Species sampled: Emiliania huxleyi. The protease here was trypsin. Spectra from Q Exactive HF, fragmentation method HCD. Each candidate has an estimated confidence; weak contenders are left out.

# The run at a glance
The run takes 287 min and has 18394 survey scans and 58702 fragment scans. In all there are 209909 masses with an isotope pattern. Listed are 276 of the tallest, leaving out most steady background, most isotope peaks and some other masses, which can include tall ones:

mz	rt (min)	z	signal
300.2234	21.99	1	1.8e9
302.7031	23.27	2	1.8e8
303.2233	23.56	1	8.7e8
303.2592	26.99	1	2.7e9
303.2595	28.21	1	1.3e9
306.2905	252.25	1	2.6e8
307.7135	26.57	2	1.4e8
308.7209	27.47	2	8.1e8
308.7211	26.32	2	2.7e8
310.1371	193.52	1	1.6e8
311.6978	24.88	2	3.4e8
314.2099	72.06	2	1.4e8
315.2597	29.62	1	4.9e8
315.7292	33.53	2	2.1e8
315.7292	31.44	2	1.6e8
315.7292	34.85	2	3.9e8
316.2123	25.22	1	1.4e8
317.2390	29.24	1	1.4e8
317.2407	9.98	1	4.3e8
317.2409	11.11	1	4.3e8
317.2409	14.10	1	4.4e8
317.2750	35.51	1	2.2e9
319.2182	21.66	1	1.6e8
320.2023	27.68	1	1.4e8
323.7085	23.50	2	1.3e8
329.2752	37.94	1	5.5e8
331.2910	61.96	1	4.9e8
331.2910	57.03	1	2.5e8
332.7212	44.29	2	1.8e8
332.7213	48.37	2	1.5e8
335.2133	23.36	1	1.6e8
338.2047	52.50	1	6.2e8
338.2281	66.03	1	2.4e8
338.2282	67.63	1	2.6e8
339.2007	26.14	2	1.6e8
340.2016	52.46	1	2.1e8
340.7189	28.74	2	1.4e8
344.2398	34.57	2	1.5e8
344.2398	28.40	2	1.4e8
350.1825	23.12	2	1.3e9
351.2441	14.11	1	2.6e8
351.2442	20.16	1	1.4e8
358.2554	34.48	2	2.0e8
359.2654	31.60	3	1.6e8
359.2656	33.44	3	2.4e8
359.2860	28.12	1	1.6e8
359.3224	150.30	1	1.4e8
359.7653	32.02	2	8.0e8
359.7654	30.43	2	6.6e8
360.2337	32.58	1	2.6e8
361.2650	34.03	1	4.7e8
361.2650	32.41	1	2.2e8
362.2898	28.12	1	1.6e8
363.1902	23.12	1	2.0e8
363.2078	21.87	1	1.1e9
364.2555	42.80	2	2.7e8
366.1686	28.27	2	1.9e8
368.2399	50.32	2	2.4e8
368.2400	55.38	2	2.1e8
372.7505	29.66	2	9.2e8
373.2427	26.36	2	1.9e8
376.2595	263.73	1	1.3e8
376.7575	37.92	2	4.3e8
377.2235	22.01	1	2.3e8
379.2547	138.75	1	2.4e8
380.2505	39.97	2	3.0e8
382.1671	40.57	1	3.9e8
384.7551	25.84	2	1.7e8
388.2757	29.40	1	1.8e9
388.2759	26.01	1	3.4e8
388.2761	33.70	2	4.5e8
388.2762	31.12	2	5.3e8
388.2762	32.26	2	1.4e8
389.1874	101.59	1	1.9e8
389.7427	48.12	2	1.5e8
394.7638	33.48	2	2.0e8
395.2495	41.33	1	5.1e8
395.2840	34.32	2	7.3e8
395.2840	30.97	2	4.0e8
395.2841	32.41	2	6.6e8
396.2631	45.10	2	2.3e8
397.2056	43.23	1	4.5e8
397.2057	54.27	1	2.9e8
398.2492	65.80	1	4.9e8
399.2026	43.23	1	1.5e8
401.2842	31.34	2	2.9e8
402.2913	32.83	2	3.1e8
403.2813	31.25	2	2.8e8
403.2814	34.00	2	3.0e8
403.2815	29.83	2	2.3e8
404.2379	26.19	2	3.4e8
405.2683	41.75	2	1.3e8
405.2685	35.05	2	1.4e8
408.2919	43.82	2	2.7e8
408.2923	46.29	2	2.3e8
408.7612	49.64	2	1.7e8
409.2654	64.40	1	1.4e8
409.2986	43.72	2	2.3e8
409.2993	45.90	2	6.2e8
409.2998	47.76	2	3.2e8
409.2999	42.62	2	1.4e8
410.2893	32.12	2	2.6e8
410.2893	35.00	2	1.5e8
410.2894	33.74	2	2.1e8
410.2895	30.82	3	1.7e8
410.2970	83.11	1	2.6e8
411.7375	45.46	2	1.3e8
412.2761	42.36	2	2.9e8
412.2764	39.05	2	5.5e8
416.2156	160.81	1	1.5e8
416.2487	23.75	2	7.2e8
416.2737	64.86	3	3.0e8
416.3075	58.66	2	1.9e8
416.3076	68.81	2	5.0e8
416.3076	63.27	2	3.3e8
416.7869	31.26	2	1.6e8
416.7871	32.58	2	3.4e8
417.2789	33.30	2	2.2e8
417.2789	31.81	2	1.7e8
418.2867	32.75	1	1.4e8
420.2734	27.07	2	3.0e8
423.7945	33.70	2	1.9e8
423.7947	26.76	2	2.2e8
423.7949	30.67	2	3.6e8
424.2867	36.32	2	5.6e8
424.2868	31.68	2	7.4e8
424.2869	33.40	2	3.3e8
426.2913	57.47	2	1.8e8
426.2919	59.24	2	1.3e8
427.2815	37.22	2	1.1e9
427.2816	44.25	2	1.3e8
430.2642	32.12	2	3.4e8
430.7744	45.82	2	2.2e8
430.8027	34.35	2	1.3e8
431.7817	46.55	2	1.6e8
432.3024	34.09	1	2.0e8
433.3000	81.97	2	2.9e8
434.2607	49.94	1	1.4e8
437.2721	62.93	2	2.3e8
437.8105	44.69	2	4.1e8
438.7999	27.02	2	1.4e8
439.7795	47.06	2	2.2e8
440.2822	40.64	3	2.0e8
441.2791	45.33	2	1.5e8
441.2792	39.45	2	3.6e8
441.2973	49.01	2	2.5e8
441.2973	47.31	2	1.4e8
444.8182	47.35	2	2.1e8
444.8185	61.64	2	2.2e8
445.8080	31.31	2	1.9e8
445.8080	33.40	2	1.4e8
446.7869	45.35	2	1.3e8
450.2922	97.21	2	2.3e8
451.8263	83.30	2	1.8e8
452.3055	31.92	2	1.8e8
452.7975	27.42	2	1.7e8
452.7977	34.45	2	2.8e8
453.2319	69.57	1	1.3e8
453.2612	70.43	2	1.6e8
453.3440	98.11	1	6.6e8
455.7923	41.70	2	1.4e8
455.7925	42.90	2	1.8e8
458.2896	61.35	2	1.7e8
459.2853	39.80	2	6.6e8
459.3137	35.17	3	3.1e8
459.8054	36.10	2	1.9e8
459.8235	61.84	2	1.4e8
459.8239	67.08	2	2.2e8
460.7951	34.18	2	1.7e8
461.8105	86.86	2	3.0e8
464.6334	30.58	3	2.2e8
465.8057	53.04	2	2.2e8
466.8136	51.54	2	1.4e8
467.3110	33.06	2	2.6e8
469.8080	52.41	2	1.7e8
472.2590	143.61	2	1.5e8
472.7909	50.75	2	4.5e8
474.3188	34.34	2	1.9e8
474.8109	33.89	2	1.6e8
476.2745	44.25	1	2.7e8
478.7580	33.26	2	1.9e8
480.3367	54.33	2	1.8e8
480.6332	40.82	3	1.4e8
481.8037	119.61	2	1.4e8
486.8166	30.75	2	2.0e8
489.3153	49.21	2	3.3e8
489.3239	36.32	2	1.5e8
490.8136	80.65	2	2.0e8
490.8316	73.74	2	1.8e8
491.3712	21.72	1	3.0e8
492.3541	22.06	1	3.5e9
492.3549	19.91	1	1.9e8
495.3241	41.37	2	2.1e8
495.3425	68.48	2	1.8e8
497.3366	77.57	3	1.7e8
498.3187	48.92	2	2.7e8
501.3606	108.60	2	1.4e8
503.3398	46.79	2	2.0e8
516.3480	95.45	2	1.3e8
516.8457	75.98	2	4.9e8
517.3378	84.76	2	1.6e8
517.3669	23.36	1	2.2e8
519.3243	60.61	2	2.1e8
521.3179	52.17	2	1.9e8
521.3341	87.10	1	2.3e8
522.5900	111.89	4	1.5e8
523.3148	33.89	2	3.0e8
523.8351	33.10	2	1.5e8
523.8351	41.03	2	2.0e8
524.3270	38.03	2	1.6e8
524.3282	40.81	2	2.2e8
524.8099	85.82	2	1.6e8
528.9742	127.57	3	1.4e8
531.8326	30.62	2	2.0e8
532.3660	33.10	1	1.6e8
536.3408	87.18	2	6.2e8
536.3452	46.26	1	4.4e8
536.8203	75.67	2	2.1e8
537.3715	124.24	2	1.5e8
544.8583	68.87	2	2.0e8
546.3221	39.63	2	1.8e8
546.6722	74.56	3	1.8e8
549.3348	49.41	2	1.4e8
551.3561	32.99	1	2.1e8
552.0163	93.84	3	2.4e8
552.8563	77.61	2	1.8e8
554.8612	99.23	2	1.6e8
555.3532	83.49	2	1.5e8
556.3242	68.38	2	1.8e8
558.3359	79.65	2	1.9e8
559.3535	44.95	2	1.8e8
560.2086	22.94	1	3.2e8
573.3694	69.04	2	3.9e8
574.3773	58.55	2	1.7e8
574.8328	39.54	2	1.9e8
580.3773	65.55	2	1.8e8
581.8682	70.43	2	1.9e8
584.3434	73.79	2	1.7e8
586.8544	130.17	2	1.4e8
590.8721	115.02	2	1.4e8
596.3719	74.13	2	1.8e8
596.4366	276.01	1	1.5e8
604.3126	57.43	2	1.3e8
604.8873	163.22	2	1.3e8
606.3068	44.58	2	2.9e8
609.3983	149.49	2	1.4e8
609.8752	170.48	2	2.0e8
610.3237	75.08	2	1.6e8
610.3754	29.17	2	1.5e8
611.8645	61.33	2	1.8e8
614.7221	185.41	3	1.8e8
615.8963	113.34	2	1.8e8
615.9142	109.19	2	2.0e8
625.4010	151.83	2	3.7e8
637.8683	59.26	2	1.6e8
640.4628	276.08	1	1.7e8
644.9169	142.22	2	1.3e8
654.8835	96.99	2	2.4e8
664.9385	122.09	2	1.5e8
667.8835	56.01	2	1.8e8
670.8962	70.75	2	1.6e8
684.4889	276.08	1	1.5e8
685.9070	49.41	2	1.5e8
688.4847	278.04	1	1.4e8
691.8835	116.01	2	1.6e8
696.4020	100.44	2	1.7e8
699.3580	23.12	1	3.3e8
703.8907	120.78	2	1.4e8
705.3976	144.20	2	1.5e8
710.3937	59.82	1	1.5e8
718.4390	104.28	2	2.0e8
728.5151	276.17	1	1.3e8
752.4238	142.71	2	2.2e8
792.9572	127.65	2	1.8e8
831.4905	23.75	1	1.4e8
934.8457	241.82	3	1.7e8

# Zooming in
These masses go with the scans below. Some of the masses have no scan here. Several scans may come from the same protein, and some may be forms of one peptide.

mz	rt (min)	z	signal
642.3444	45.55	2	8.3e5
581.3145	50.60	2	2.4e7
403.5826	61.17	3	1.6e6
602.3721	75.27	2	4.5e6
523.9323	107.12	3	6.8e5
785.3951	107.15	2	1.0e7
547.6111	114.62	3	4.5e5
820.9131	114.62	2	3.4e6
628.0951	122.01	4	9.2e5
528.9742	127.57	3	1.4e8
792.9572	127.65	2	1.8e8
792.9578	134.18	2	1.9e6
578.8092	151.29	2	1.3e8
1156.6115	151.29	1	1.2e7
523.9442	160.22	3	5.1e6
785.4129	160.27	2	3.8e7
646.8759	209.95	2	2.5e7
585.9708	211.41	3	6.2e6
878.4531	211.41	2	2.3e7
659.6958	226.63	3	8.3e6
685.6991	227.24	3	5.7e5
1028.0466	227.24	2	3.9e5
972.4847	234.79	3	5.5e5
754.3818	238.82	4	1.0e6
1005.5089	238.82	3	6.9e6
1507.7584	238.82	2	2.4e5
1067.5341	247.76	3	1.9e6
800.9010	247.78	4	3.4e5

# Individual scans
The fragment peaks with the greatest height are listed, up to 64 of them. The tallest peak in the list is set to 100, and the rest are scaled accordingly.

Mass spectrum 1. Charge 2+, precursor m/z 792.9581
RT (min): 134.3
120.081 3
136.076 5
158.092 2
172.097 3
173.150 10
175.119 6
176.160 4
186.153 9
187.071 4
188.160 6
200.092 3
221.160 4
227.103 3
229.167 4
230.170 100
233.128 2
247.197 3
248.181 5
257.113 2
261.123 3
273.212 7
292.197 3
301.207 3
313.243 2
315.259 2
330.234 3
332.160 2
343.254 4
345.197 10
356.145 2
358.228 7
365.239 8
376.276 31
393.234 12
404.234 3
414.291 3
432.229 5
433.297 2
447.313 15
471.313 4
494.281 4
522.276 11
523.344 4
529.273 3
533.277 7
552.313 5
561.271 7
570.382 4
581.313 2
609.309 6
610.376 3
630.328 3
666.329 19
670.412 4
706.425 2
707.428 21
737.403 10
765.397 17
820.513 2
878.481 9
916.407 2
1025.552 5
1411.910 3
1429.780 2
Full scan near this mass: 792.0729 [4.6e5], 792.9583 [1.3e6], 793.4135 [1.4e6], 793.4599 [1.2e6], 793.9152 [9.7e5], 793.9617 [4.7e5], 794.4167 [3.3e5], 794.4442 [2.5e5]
Annotation: 376.276 y1, 447.313 y2, 610.376 y3, 707.428 y4, 820.513 y5, 393.234 b1, 522.276 b2, 609.309 b3, 666.329 b4, 765.397 b5, 878.481 b6, 365.239 a1, 494.281 a2, 581.313 a3, 737.403 a5, 332.160 PYA internal, 136.076 immonium Y, 230.170 intact tag
Suggested sequence: [+229.1629]-YESGVIPYAK[+229.1629]
P(correct): 99%
Source protein: Ribulose bisphosphate carboxylase large chain (rbcL, Q4G3F4)
Probable co-eluting peptide: [+229.1629]-DSEPEEFFK[+229.1629] (2+), giving 432.229 b2, 523.344 y2, 561.271 b3, 670.412 y3, 916.407 b6, 1025.552 y6

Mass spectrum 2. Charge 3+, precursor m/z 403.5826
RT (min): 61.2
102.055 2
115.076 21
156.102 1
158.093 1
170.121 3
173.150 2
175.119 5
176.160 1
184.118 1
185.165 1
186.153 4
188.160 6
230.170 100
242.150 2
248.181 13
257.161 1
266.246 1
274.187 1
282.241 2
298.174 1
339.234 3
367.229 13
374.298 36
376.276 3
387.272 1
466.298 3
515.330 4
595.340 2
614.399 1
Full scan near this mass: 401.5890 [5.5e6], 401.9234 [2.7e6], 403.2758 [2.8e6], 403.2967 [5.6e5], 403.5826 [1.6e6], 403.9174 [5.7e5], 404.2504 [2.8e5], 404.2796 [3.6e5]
Annotation: 175.119 y1, 274.187 y2, 387.272 y3, 515.330 y5, 614.399 y6, 367.229 b1, 184.118 b1^2, 466.298 b2, 595.340 b3, 298.174 b3^2, 158.093 y1-NH3, 257.161 y2-NH3, 339.234 a1, 102.055 immonium E, 230.170 intact tag
Suggested sequence: [+229.1629]-HVEVGALVR
P(correct): 99%
Source protein: Adenylate kinase isoenzyme 6 homolog (EMIHUDRAFT_225493, R1DT44)

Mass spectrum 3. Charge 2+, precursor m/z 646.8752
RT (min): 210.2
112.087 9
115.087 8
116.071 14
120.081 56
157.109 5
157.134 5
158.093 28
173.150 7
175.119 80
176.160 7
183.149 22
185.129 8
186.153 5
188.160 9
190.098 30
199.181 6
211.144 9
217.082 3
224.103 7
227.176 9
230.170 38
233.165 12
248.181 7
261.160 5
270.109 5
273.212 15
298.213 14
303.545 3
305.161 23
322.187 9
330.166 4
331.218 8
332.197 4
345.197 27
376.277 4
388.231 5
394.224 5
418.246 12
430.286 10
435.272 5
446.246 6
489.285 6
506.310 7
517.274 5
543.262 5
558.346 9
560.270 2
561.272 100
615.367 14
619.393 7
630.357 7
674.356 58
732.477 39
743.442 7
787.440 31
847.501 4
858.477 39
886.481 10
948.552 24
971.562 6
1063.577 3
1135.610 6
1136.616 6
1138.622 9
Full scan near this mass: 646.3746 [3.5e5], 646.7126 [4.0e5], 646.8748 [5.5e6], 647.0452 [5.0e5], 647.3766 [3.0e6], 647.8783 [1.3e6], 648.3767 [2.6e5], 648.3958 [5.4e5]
Annotation: 175.119 y1, 322.187 y2, 435.272 y3, 506.310 y4, 619.393 y5, 732.477 y6, 847.501 y7, 948.552 y8, 345.197 b1, 446.246 b2, 561.272 b3, 674.356 b4, 787.440 b5, 858.477 b6, 971.562 b7, 157.109 y1-H2O, 158.093 y1-NH3, 305.161 y2-NH3, 489.285 y4-NH3, 543.262 b3-H2O, 418.246 a2, 157.134 LA-CO internal, 185.129 LA internal, 199.181 IL-CO internal, 217.082 TD internal, 227.176 IL internal, 233.165 LF-CO internal, 261.160 LF internal, 298.213 ILA internal, 330.166 TDI internal, 332.197 ALF internal, 112.087 immonium R-NH3, 120.081 immonium F, 230.170 intact tag
Suggested sequence: [+229.1629]-DTDILALFR
P(correct): 99%
Source protein: Ribulose bisphosphate carboxylase large chain (rbcL, Q4G3F4)

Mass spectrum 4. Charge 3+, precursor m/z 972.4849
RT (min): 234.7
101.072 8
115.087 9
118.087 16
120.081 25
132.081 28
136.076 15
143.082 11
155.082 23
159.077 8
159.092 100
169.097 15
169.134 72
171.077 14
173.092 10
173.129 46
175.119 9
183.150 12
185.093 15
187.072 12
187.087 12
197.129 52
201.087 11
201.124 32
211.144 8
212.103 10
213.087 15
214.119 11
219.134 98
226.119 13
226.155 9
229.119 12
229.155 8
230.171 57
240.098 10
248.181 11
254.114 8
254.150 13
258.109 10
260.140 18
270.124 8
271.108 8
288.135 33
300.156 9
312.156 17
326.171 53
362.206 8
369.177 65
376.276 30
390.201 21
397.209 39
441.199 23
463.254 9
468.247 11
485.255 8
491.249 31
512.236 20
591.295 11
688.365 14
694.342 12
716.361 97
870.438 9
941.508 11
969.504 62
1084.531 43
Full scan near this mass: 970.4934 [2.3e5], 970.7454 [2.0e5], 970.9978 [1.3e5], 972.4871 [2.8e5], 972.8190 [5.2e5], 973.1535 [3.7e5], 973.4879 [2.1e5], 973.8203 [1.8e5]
Annotation: 118.087 y1, 219.134 y2, 390.201 b1, 491.249 b2, 716.361 b4, 870.438 b6, 969.504 b7, 1084.531 b8, 201.124 y2-H2O, 362.206 a1, 463.254 a2, 688.365 a4, 941.508 a7, 214.119 AAA internal, 240.098 AGE-H2O internal, 254.150 PGV internal, 258.109 AGE internal, 300.156 VEA internal, 312.156 VDP internal, 326.171 PVE internal, 369.177 PGVD internal, 397.209 PVEA internal, 441.199 DPVE internal, 468.247 PVEAA internal, 101.072 immonium Q, 159.092 immonium W, 230.171 intact tag
Suggested sequence: [+229.1629]-C[+57.0215]TPQPGVDPVEAAAALAGESSTATWTV
P(correct): 90%
Source protein: Ribulose bisphosphate carboxylase large chain (rbcL, Q4G3F4)

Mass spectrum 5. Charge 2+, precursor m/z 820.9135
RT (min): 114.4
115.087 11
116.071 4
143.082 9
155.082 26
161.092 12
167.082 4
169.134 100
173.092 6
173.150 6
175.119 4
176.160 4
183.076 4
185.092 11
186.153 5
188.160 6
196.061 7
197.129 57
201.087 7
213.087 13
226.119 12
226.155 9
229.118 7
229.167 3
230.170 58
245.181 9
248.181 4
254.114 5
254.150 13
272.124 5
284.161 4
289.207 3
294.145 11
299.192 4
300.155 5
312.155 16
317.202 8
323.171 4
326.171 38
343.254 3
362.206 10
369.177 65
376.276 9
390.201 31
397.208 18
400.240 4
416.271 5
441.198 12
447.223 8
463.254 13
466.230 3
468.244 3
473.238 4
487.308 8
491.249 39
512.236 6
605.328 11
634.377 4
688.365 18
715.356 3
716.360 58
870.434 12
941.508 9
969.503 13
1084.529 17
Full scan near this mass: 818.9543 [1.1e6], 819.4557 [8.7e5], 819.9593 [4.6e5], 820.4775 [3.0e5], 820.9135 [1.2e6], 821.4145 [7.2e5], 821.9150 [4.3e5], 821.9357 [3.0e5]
Compared with scan 4, this peptide measures about 1274.62 Da lighter. The peaks in common include that scan's b1, b2, b4, b6, b7 and b8.
Annotation: 161.092 y2, 390.201 b1, 491.249 b2, 716.360 b4, 870.434 b6, 969.503 b7, 1084.529 b8, 143.082 y2-H2O, 473.238 b2-H2O, 362.206 a1, 463.254 a2, 688.365 a4, 941.508 a7, 254.150 PGV internal, 272.124 GVD internal, 300.155 VEA internal, 312.155 VDP internal, 323.171 PQP internal, 326.171 PVE internal, 369.177 PGVD internal, 397.208 PVEA internal, 441.198 DPVE internal, 466.230 PGVDP internal, 468.244 PVEAA internal, 230.170 intact tag
Suggested sequence: [+229.1629]-C[+57.0215]TPQPGVDPVEAAA
P(correct): 99%
Source protein: Ribulose bisphosphate carboxylase large chain (rbcL, Q4G3F4)

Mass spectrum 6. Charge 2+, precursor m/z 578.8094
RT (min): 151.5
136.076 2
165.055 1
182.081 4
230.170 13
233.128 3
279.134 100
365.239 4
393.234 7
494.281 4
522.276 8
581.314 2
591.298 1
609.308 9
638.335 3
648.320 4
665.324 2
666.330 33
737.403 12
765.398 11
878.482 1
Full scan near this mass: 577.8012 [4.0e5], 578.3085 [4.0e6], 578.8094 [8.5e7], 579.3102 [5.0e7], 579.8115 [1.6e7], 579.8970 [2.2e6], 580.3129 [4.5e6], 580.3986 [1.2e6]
Compared with scan 1, the neutral mass is about 428.30 Da lighter. The peaks in common include that scan's b1, b2, b3, b4, b5 and b6. Shifted by that mass: scan 1's y3 to 182.081 (y1 here), y4 to 279.134 (y2 here).
Annotation: 182.081 y1, 279.134 y2, 393.234 b1, 522.276 b2, 609.308 b3, 666.330 b4, 765.398 b5, 878.482 b6, 591.298 b3-H2O, 648.320 b4-H2O, 365.239 a1, 494.281 a2, 581.314 a3, 638.335 a4, 737.403 a5, 136.076 immonium Y, 230.170 intact tag
Suggested sequence: [+229.1629]-YESGVIPY
P(correct): 99%
Source protein: Ribulose bisphosphate carboxylase large chain (rbcL, Q4G3F4)

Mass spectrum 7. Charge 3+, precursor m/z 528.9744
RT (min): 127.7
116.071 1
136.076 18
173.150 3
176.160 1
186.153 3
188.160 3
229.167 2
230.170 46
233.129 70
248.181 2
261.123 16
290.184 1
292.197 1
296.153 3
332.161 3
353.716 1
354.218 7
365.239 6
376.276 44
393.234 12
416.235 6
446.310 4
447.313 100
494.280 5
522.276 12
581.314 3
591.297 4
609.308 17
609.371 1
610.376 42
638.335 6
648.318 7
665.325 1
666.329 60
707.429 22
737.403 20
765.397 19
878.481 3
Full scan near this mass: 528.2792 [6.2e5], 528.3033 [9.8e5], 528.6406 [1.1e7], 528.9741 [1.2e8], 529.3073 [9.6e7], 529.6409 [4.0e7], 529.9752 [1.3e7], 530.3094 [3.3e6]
The same neutral mass as scan 1, in a different charge state, but 7 min earlier. Shared peaks include scan 1's b3, b4, b5, b6, y1, y2, y3 and y4.
Annotation: 376.276 y1, 447.313 y2, 610.376 y3, 707.429 y4, 354.218 y4^2, 393.234 b1, 522.276 b2, 609.308 b3, 666.329 b4, 765.397 b5, 878.481 b6, 591.297 b3-H2O, 648.318 b4-H2O, 365.239 a1, 494.280 a2, 581.314 a3, 638.335 a4, 737.403 a5, 233.129 PY-CO internal, 261.123 PY internal, 332.161 PYA internal, 136.076 immonium Y, 230.170 intact tag
Suggested sequence: [+229.1629]-YESGVIPYAK[+229.1629]
P(correct): 99%
Source protein: Ribulose bisphosphate carboxylase large chain (rbcL, Q4G3F4)

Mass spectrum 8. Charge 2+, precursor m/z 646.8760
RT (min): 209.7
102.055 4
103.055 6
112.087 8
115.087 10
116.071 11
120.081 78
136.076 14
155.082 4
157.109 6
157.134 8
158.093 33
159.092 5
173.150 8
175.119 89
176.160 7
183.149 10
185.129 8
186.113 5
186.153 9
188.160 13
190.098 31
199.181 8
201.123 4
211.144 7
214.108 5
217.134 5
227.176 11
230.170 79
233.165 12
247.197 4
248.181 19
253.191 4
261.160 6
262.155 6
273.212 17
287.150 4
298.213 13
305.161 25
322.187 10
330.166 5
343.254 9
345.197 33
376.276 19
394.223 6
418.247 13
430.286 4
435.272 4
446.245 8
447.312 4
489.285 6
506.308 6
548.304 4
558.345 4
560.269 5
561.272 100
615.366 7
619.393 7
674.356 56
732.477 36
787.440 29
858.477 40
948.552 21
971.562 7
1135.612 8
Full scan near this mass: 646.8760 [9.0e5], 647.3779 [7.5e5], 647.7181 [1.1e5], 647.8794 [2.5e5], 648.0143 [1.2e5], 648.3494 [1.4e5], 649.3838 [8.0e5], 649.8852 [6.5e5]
The same precursor as scan 3. Shared peaks include that scan's b7, y1, y2, y3, y4, y5, y6 and y8.
Annotation: 175.119 y1, 322.187 y2, 435.272 y3, 506.308 y4, 619.393 y5, 732.477 y6, 948.552 y8, 345.197 b1, 446.245 b2, 561.272 b3, 674.356 b4, 787.440 b5, 858.477 b6, 971.562 b7, 157.109 y1-H2O, 158.093 y1-NH3, 305.161 y2-NH3, 489.285 y4-NH3, 418.247 a2, 157.134 LA-CO internal, 185.129 LA internal, 199.181 IL-CO internal, 227.176 IL internal, 233.165 LF-CO internal, 261.160 LF internal, 298.213 ILA internal, 330.166 TDI internal, 112.087 immonium R-NH3, 120.081 immonium F, 230.170 intact tag
Suggested sequence: [+229.1629]-DTDILALFR
P(correct): 99%
Source protein: Ribulose bisphosphate carboxylase large chain (rbcL, Q4G3F4)

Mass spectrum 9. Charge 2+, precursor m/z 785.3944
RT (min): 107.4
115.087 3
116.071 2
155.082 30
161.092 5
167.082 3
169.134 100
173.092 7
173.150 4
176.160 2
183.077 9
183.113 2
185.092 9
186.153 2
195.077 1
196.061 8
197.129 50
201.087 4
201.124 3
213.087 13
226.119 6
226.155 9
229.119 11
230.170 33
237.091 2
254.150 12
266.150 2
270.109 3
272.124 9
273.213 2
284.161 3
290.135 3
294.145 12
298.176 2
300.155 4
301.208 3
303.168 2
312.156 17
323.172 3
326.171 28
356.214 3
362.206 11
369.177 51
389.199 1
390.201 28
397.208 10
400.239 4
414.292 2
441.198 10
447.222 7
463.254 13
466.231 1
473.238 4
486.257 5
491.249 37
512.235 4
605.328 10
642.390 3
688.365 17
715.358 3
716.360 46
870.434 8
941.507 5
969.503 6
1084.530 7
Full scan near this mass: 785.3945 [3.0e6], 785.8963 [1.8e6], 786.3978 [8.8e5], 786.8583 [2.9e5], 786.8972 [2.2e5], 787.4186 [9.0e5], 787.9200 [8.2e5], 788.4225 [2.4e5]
Relative to scan 5, this peptide measures about 71.04 Da lighter. The peaks in common include that scan's b1, b2, b4, b6, b7, b8 and y2.
Annotation: 161.092 y2, 290.135 y3, 389.199 y4, 486.257 y5, 390.201 b1, 491.249 b2, 716.360 b4, 870.434 b6, 969.503 b7, 1084.530 b8, 272.124 y3-H2O, 473.238 b2-H2O, 362.206 a1, 463.254 a2, 688.365 a4, 941.507 a7, 254.150 PGV internal, 300.155 VEA internal, 312.156 VDP internal, 323.172 PQP internal, 326.171 PVE internal, 369.177 PGVD internal, 397.208 PVEA internal, 441.198 DPVE internal, 466.231 PGVDP internal, 230.170 intact tag
Suggested sequence: [+229.1629]-C[+57.0215]TPQPGVDPVEAA
P(correct): 99%
Source protein: Ribulose bisphosphate carboxylase large chain (rbcL, Q4G3F4)

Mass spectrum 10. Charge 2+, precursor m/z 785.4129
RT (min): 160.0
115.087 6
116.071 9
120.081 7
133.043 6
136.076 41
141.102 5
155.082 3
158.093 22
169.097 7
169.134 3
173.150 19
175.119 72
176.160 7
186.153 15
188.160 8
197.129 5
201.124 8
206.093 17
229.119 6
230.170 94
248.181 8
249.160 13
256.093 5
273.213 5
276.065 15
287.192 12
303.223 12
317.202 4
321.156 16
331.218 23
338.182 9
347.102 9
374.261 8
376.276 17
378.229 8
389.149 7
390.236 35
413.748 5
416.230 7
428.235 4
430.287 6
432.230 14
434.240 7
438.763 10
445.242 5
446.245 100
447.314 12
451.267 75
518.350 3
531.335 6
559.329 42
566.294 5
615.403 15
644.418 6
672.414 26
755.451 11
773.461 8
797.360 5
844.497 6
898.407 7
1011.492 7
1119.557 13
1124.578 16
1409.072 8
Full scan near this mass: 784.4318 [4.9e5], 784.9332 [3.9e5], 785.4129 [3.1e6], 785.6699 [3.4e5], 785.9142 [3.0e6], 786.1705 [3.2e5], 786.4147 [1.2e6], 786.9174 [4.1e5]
Annotation: 175.119 y1, 338.182 y2, 451.267 y3, 566.294 y4, 797.360 y6, 898.407 y7, 1011.492 y8, 1124.578 y9, 331.218 b1, 446.245 b2, 559.329 b3, 672.414 b4, 773.461 b5, 844.497 b6, 1119.557 b8, 158.093 y1-NH3, 321.156 y2-NH3, 434.240 y3-NH3, 428.235 b2-H2O, 755.451 b5-H2O, 303.223 a1, 531.335 a3, 644.418 a4, 201.124 DL-CO internal, 229.119 DL internal, 276.065 C[+57.0215]D internal, 347.102 AC[+57.0215]D internal, 389.149 C[+57.0215]DL internal, 133.043 immonium C(cam), 136.076 immonium Y, 230.170 intact tag
Suggested sequence: [+229.1629]-TDLLTAC[+57.0215]DLYR
P(correct): 99%
Source protein: Ribulose bisphosphate carboxylase large chain (rbcL, Q4G3F4)

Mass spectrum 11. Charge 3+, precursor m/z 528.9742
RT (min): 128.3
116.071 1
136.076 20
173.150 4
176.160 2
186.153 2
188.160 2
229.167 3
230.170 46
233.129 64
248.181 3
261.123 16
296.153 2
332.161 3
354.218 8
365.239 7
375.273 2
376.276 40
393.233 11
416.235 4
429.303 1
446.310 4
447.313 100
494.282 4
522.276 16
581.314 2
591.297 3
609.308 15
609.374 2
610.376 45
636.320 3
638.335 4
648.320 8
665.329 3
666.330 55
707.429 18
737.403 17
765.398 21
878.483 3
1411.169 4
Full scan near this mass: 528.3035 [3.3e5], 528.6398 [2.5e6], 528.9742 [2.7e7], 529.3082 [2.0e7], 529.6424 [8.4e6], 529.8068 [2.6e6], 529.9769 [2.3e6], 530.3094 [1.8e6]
The same precursor as scan 7. The peaks in common include scan 7's b4, b5, b6, y1, y2, y3, y4 and y4^2.
Annotation: 376.276 y1, 447.313 y2, 610.376 y3, 707.429 y4, 354.218 y4^2, 393.233 b1, 522.276 b2, 609.308 b3, 666.330 b4, 765.398 b5, 878.483 b6, 429.303 y2-H2O, 591.297 b3-H2O, 648.320 b4-H2O, 365.239 a1, 494.282 a2, 581.314 a3, 638.335 a4, 737.403 a5, 233.129 PY-CO internal, 261.123 PY internal, 332.161 PYA internal, 136.076 immonium Y, 230.170 intact tag
Suggested sequence: [+229.1629]-YESGVIPYAK[+229.1629]
P(correct): 99%
Source protein: Ribulose bisphosphate carboxylase large chain (rbcL, Q4G3F4)

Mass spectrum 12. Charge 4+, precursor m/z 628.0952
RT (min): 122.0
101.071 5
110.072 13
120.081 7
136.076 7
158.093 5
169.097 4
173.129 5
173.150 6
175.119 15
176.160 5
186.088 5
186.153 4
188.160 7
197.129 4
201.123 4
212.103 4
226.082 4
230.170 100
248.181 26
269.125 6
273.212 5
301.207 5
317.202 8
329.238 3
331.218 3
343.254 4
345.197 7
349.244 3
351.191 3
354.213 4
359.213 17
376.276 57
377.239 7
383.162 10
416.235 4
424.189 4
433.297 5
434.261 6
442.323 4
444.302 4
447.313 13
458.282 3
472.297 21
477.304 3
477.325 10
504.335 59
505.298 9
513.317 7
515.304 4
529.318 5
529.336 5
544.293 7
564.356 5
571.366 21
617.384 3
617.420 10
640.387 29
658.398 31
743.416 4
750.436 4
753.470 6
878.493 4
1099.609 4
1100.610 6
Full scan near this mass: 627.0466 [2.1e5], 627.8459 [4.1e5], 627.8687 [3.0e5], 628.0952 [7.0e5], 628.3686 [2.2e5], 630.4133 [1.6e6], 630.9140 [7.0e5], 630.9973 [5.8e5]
Annotation: no assignments
Suggested sequence: unidentified

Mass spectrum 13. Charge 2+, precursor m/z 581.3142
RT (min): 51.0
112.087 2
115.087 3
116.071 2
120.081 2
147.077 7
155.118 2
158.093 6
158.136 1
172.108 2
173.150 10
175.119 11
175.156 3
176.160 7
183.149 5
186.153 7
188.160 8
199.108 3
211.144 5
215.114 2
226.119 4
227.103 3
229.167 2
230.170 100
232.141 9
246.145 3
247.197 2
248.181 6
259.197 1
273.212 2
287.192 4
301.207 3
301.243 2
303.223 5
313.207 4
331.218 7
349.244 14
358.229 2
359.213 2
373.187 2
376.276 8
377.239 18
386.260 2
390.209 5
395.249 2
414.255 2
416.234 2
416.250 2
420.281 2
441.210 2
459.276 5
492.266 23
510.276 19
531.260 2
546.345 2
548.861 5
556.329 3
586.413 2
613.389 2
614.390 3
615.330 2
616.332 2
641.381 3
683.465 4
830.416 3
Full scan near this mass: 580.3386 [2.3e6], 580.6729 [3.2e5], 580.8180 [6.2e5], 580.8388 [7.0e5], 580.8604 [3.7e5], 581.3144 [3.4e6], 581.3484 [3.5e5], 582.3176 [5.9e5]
Annotation: no assignments
Suggested sequence: no peptide assigned

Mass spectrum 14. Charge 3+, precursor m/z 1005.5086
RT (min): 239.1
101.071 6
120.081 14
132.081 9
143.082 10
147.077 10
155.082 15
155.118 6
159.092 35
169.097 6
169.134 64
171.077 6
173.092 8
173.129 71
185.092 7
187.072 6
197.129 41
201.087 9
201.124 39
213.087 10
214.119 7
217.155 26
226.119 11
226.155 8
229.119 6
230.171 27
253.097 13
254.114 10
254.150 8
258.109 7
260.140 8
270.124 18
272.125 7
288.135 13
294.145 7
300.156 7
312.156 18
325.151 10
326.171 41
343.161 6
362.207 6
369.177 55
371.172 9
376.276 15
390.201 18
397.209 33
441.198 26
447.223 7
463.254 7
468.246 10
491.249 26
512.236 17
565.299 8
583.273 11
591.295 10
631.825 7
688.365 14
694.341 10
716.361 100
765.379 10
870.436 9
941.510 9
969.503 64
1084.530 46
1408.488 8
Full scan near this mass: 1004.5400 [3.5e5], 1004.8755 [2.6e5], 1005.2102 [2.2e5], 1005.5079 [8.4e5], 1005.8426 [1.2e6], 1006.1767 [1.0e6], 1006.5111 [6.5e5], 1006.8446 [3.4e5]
Relative to scan 4, the neutral mass is about 99.07 Da heavier. Shared peaks include scan 4's b1, b2, b4, b6, b7 and b8. Shifted by that mass: that scan's y1 to 217.155 (y2 here).
Annotation: 217.155 y2, 390.201 b1, 491.249 b2, 716.361 b4, 870.436 b6, 969.503 b7, 1084.530 b8, 362.207 a1, 463.254 a2, 688.365 a4, 941.510 a7, 214.119 AAA internal, 254.150 PGV internal, 258.109 AGE internal, 272.125 GVD internal, 300.156 VEA internal, 312.156 VDP internal, 326.171 PVE internal, 343.161 EAAA internal, 369.177 PGVD internal, 397.209 PVEA internal, 441.198 DPVE internal, 468.246 PVEAA internal, 565.299 PGVDPV internal, 101.071 immonium Q, 159.092 immonium W, 230.171 intact tag
Suggested sequence: [+229.1629]-C[+57.0215]TPQPGVDPVEAAAALAGESSTATWTVV
P(correct): 90%
Source protein: Ribulose bisphosphate carboxylase large chain (rbcL, Q4G3F4)

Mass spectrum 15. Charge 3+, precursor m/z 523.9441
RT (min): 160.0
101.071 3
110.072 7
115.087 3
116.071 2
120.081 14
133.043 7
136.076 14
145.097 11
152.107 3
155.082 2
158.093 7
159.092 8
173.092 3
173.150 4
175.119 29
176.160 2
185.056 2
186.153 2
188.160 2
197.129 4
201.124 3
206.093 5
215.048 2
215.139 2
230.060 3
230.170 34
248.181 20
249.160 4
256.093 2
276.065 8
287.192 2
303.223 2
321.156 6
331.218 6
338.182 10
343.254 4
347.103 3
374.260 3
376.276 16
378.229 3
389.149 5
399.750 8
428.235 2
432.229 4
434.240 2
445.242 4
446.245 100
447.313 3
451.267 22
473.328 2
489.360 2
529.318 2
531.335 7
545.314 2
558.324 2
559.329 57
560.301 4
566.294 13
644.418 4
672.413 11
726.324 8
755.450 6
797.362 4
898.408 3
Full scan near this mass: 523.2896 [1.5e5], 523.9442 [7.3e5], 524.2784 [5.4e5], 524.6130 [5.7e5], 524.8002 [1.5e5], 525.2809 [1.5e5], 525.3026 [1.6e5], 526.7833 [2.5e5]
Same neutral mass as scan 10, in a different charge state and at about the same time. The peaks in common include that scan's b3, b4, y1, y2, y3, y4, y6 and y7.
Annotation: 175.119 y1, 338.182 y2, 451.267 y3, 566.294 y4, 726.324 y5, 797.362 y6, 898.408 y7, 331.218 b1, 446.245 b2, 559.329 b3, 672.413 b4, 158.093 y1-NH3, 321.156 y2-NH3, 434.240 y3-NH3, 428.235 b2-H2O, 755.450 b5-H2O, 303.223 a1, 531.335 a3, 644.418 a4, 145.097 TA-CO internal, 155.082 TA-H2O internal, 173.092 TA internal, 197.129 LT-H2O internal, 215.139 LT internal, 276.065 C[+57.0215]D internal, 347.103 AC[+57.0215]D internal, 389.149 C[+57.0215]DL internal, 133.043 immonium C(cam), 136.076 immonium Y, 230.170 intact tag
Suggested sequence: [+229.1629]-TDLLTAC[+57.0215]DLYR
P(correct): 99%
Source protein: Ribulose bisphosphate carboxylase large chain (rbcL, Q4G3F4)

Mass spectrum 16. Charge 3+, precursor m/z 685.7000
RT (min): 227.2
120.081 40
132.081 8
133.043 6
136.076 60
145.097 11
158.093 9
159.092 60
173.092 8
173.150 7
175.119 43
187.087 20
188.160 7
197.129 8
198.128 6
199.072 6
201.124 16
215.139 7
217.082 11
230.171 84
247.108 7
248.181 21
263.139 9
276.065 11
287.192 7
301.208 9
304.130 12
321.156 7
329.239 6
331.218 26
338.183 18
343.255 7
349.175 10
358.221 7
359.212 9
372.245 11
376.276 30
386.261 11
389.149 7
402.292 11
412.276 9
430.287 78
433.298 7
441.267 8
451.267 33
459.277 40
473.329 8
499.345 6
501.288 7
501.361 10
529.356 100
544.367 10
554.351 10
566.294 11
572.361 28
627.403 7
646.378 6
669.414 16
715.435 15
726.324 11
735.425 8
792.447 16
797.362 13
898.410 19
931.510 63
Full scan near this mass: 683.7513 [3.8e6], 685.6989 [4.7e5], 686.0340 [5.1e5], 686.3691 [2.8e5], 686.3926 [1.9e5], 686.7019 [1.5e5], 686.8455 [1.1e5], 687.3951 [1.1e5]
Relative to scan 10, this peptide measures about 485.27 Da heavier. Recurring here: that scan's b1, y1, y2, y3, y4, y6 and y7. Moved by the same mass: that scan's b2 to 931.510 (b6 here).
Annotation: 175.119 y1, 338.183 y2, 451.267 y3, 566.294 y4, 726.324 y5, 797.362 y6, 898.410 y7, 331.218 b1, 430.287 b2, 529.356 b3, 715.435 b4, 931.510 b6, 158.093 y1-NH3, 321.156 y2-NH3, 412.276 b2-H2O, 402.292 a2, 501.361 a3, 145.097 TA-CO internal, 173.092 TA internal, 197.129 LT-H2O internal, 199.072 TD-H2O internal, 215.139 LT internal, 217.082 TD internal, 276.065 C[+57.0215]D internal, 389.149 C[+57.0215]DL internal, 133.043 immonium C(cam), 136.076 immonium Y, 159.092 immonium W, 230.171 intact tag
Suggested sequence: [+229.1629]-TVVWTDLLTAC[+57.0215]DLYR
P(correct): 99%
Source protein: Ribulose bisphosphate carboxylase large chain (rbcL, Q4G3F4)

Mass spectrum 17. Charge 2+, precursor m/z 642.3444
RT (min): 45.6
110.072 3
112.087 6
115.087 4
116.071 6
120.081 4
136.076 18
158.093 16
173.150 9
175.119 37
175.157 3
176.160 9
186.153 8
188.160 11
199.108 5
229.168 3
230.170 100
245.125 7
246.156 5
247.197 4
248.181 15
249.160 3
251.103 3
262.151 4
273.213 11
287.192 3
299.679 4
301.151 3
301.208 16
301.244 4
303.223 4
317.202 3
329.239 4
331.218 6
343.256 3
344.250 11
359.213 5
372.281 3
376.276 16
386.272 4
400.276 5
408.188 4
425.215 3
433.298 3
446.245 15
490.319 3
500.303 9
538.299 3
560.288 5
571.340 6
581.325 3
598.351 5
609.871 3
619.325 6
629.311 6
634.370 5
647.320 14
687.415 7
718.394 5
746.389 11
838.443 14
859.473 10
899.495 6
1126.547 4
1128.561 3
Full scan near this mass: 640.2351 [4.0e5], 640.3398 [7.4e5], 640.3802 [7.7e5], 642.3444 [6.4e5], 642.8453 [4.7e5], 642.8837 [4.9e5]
Annotation: 175.119 y1, 262.151 y2, 425.215 y3, 538.299 y4, 838.443 y7, 331.218 b1, 446.245 b2, 560.288 b3, 647.320 b4, 746.389 b5, 859.473 b6, 158.093 y1-NH3, 245.125 y2-NH3, 408.188 y3-NH3, 629.311 b4-H2O, 303.223 a1, 619.325 a4, 718.394 a5, 301.151 NSV internal, 112.087 immonium R-NH3, 136.076 immonium Y, 230.170 intact tag
Suggested sequence: [+229.1629]-TDNSVLYSR
P(correct): 99%
Source protein: Adenylate kinase isoenzyme 6 homolog (EMIHUDRAFT_225493, R1DT44)

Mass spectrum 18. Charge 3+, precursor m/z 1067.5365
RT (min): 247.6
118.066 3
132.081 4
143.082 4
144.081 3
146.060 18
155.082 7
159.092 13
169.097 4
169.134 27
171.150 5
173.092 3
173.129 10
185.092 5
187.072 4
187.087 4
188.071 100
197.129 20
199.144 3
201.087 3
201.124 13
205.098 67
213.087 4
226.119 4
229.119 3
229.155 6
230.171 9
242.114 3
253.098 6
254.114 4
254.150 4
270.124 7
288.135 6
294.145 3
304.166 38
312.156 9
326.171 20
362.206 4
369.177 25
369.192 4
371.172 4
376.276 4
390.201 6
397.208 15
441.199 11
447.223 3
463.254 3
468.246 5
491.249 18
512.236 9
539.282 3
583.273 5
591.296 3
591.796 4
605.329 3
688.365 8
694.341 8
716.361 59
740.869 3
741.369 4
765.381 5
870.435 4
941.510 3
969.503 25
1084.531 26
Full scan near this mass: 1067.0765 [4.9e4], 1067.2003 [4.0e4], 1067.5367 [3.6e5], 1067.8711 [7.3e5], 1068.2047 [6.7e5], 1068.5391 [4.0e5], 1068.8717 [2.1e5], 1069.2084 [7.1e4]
Compared with scan 14, the neutral mass is about 186.08 Da heavier. The peaks in common include scan 14's b1, b2, b4, b6, b7 and b8.
Annotation: 205.098 y1, 304.166 y2, 390.201 b1, 491.249 b2, 716.361 b4, 870.435 b6, 969.503 b7, 1084.531 b8, 187.087 y1-H2O, 362.206 a1, 463.254 a2, 688.365 a4, 941.510 a7, 254.150 PGV internal, 312.156 VDP internal, 326.171 PVE internal, 369.177 PGVD internal, 397.208 PVEA internal, 441.199 DPVE internal, 468.246 PVEAA internal, 539.282 PVEAAA internal, 159.092 immonium W, 230.171 intact tag
Suggested sequence: [+229.1629]-C[+57.0215]TPQPGVDPVEAAAALAGESSTATWTVVW
P(correct): 90%
Source protein: Ribulose bisphosphate carboxylase large chain (rbcL, Q4G3F4)

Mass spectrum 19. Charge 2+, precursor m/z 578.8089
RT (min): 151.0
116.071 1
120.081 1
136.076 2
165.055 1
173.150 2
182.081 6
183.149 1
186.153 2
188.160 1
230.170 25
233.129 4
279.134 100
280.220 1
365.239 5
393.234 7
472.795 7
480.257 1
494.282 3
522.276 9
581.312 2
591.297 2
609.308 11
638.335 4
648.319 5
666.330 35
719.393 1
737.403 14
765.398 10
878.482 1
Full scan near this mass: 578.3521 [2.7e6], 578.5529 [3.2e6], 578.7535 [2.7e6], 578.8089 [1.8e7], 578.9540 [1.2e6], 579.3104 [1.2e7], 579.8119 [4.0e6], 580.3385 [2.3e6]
The same precursor as scan 6. Shared peaks include scan 6's b1, b2, b3, b4, b5, b6, y1 and y2.
Annotation: 182.081 y1, 279.134 y2, 393.234 b1, 522.276 b2, 609.308 b3, 666.330 b4, 765.398 b5, 878.482 b6, 591.297 b3-H2O, 648.319 b4-H2O, 365.239 a1, 494.282 a2, 581.312 a3, 638.335 a4, 737.403 a5, 136.076 immonium Y, 230.170 intact tag
Suggested sequence: [+229.1629]-YESGVIPY
P(correct): 99%
Source protein: Ribulose bisphosphate carboxylase large chain (rbcL, Q4G3F4)

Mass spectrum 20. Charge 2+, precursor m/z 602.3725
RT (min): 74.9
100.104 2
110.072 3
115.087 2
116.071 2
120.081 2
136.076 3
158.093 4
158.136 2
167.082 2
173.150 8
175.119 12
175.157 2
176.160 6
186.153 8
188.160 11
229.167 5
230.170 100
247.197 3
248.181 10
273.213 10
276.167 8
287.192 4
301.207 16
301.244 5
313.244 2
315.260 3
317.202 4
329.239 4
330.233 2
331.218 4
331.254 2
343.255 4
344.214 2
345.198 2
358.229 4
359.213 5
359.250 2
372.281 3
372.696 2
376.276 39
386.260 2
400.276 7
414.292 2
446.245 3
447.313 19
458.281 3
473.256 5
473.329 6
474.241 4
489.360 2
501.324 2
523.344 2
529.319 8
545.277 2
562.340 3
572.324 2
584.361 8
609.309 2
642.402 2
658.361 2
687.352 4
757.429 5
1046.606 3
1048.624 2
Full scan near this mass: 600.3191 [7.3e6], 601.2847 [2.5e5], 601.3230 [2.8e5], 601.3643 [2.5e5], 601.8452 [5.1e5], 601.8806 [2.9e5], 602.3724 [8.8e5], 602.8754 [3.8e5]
Annotation: 376.276 y1, 447.313 y2, 562.340 y3, 301.207 b1, 400.276 b2, 529.319 b3, 642.402 b4, 757.429 b5, 359.250 y1-NH3, 273.213 a1, 372.281 a2, 501.324 a3, 230.170 intact tag
Suggested sequence: [+229.1629]-AVEIDAK[+229.1629]
P(correct): 75%
Source protein: Cdc23 domain-containing protein (EHUX00137_LOCUS26911, A0A7S3WLC8), if the peptide is right

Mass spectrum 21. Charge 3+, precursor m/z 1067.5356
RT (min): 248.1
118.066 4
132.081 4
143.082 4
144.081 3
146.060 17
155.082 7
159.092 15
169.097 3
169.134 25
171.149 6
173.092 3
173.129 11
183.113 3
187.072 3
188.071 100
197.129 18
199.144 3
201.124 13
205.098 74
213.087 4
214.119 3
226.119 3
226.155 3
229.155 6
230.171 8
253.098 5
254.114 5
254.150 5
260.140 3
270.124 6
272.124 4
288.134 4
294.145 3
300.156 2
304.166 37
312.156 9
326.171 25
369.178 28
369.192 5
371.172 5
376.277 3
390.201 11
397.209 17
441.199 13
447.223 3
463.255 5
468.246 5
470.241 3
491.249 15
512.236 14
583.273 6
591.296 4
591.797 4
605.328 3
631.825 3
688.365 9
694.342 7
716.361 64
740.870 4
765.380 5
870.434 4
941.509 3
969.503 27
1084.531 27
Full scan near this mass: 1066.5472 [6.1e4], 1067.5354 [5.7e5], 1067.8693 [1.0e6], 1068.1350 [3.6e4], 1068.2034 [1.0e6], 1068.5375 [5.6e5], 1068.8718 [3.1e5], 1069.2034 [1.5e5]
The same precursor as scan 18. Recurring here: scan 18's b1, b2, b4, b6, b7, b8, y1 and y2.
Annotation: 205.098 y1, 304.166 y2, 390.201 b1, 491.249 b2, 716.361 b4, 870.434 b6, 969.503 b7, 1084.531 b8, 463.255 a2, 688.365 a4, 941.509 a7, 214.119 AAA internal, 254.150 PGV internal, 272.124 GVD internal, 300.156 VEA internal, 312.156 VDP internal, 326.171 PVE internal, 369.178 PGVD internal, 397.209 PVEA internal, 441.199 DPVE internal, 468.246 PVEAA internal, 159.092 immonium W, 230.171 intact tag
Suggested sequence: [+229.1629]-C[+57.0215]TPQPGVDPVEAAAALAGESSTATWTVVW
P(correct): 90%
Source protein: Ribulose bisphosphate carboxylase large chain (rbcL, Q4G3F4)

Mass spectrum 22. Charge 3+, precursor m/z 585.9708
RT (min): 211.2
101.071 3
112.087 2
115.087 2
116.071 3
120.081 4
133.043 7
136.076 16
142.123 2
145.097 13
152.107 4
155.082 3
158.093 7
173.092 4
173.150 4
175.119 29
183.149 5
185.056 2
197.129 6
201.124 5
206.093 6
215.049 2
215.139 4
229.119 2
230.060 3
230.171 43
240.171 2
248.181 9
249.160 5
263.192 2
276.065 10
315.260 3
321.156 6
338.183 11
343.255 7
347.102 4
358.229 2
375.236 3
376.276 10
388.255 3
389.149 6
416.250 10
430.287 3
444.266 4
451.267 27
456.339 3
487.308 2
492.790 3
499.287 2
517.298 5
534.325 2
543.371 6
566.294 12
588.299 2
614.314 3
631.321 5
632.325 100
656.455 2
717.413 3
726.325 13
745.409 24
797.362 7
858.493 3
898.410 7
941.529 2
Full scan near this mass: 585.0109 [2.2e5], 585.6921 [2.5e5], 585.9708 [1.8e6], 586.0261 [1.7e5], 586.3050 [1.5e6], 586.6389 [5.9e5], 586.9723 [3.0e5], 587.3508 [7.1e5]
Relative to scan 10, the neutral mass is about 186.08 Da heavier. Shared peaks include scan 10's y1, y2, y3, y4, y6 and y7. Shifted by that mass: scan 10's b1 to 517.298 (b2 here), b2 to 632.325 (b3 here), b3 to 745.409 (b4 here), b4 to 858.493 (b5 here).
Annotation: 175.119 y1, 338.183 y2, 451.267 y3, 566.294 y4, 726.325 y5, 797.362 y6, 898.410 y7, 416.250 b1, 517.298 b2, 632.325 b3, 745.409 b4, 858.493 b5, 158.093 y1-NH3, 321.156 y2-NH3, 499.287 b2-H2O, 614.314 b3-H2O, 941.529 b6-H2O, 388.255 a1, 717.413 a4, 145.097 TA-CO internal, 155.082 TA-H2O internal, 173.092 TA internal, 197.129 LT-H2O internal, 201.124 DL-CO internal, 215.139 LT internal, 229.119 DL internal, 276.065 C[+57.0215]D internal, 347.102 AC[+57.0215]D internal, 389.149 C[+57.0215]DL internal, 112.087 immonium R-NH3, 133.043 immonium C(cam), 136.076 immonium Y, 230.171 intact tag
Suggested sequence: [+229.1629]-WTDLLTAC[+57.0215]DLYR
P(correct): 99%
Source protein: Ribulose bisphosphate carboxylase large chain (rbcL, Q4G3F4)

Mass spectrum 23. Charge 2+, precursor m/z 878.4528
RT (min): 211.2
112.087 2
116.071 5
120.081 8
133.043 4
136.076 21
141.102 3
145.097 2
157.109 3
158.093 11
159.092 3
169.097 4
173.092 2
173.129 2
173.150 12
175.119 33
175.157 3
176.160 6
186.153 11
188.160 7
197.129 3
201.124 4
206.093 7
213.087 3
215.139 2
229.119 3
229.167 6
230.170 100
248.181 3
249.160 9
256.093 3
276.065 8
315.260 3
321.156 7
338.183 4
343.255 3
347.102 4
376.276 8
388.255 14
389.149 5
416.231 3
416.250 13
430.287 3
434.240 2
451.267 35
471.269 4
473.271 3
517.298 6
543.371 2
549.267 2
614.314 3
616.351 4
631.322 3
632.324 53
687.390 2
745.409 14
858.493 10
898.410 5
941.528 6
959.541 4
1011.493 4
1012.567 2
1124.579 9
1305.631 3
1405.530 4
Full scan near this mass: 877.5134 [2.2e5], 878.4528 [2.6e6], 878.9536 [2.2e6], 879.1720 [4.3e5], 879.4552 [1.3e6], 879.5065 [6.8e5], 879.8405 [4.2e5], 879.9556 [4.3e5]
Same neutral mass as scan 22, at another charge and at about the same time. Recurring here: that scan's b2, b3, b4, b5, y1, y2, y3 and y7.
Annotation: 175.119 y1, 338.183 y2, 451.267 y3, 898.410 y7, 1011.493 y8, 1124.579 y9, 416.250 b1, 517.298 b2, 632.324 b3, 745.409 b4, 858.493 b5, 959.541 b6, 1305.631 b9, 157.109 y1-H2O, 158.093 y1-NH3, 321.156 y2-NH3, 434.240 y3-NH3, 549.267 y4-NH3, 614.314 b3-H2O, 941.528 b6-H2O, 1012.567 b7-H2O, 388.255 a1, 145.097 TA-CO internal, 173.092 TA internal, 197.129 LT-H2O internal, 201.124 DL-CO internal, 215.139 LT internal, 229.119 DL internal, 276.065 C[+57.0215]D internal, 347.102 AC[+57.0215]D internal, 389.149 C[+57.0215]DL internal, 112.087 immonium R-NH3, 133.043 immonium C(cam), 136.076 immonium Y, 159.092 immonium W, 230.170 intact tag
Suggested sequence: [+229.1629]-WTDLLTAC[+57.0215]DLYR
P(correct): 99%
Source protein: Ribulose bisphosphate carboxylase large chain (rbcL, Q4G3F4)

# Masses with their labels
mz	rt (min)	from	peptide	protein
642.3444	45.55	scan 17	[+229.1629]-TDNSVLYSR	Adenylate kinase isoenzyme 6 homolog (R1DT44)
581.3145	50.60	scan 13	unknown	-
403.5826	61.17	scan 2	[+229.1629]-HVEVGALVR	Adenylate kinase isoenzyme 6 homolog (R1DT44)
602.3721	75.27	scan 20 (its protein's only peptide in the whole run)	[+229.1629]-AVEIDAK[+229.1629] (uncertain)	Cdc23 domain-containing protein (A0A7S3WLC8), if the peptide is right (rests on one peptide)
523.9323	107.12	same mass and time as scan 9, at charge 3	[+229.1629]-C[+57.0215]TPQPGVDPVEAA	rbcL
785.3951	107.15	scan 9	[+229.1629]-C[+57.0215]TPQPGVDPVEAA	rbcL
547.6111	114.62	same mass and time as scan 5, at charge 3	[+229.1629]-C[+57.0215]TPQPGVDPVEAAA	rbcL
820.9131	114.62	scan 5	[+229.1629]-C[+57.0215]TPQPGVDPVEAAA	rbcL
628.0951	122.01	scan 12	unknown	-
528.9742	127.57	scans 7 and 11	[+229.1629]-YESGVIPYAK[+229.1629]	rbcL
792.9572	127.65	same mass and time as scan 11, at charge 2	[+229.1629]-YESGVIPYAK[+229.1629]	rbcL
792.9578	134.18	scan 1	[+229.1629]-YESGVIPYAK[+229.1629]	rbcL
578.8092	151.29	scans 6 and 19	[+229.1629]-YESGVIPY	rbcL
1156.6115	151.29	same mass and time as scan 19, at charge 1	[+229.1629]-YESGVIPY	rbcL
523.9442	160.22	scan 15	[+229.1629]-TDLLTAC[+57.0215]DLYR	rbcL
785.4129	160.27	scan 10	[+229.1629]-TDLLTAC[+57.0215]DLYR	rbcL
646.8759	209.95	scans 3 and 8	[+229.1629]-DTDILALFR	rbcL
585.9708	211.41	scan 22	[+229.1629]-WTDLLTAC[+57.0215]DLYR	rbcL
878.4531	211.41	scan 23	[+229.1629]-WTDLLTAC[+57.0215]DLYR	rbcL
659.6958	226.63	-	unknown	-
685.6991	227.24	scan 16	[+229.1629]-TVVWTDLLTAC[+57.0215]DLYR	rbcL
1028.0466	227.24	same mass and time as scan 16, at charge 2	[+229.1629]-TVVWTDLLTAC[+57.0215]DLYR	rbcL
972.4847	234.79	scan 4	[+229.1629]-C[+57.0215]TPQPGVDPVEAAAALAGESSTATWTV	rbcL
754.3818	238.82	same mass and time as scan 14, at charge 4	[+229.1629]-C[+57.0215]TPQPGVDPVEAAAALAGESSTATWTVV	rbcL
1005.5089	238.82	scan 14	[+229.1629]-C[+57.0215]TPQPGVDPVEAAAALAGESSTATWTVV	rbcL
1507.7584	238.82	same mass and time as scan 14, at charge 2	[+229.1629]-C[+57.0215]TPQPGVDPVEAAAALAGESSTATWTVV	rbcL
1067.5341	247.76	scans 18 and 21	[+229.1629]-C[+57.0215]TPQPGVDPVEAAAALAGESSTATWTVVW	rbcL
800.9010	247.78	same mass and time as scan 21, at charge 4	[+229.1629]-C[+57.0215]TPQPGVDPVEAAAALAGESSTATWTVVW	rbcL

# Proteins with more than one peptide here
- Scans 1, 3, 4, 5, 6, 7, 8, 9, 10, 11, 14, 15, 16, 18, 19, 21, 22 and 23: 11 peptides of Ribulose bisphosphate carboxylase large chain (rbcL, Q4G3F4). These scans cover residues 16-25 and 37-85 of its 488 residues.
- Scans 2 and 17: 2 peptides of Adenylate kinase isoenzyme 6 homolog (EMIHUDRAFT_225493, R1DT44). These scans cover residues 39-47 and 105-113 of its 180 residues.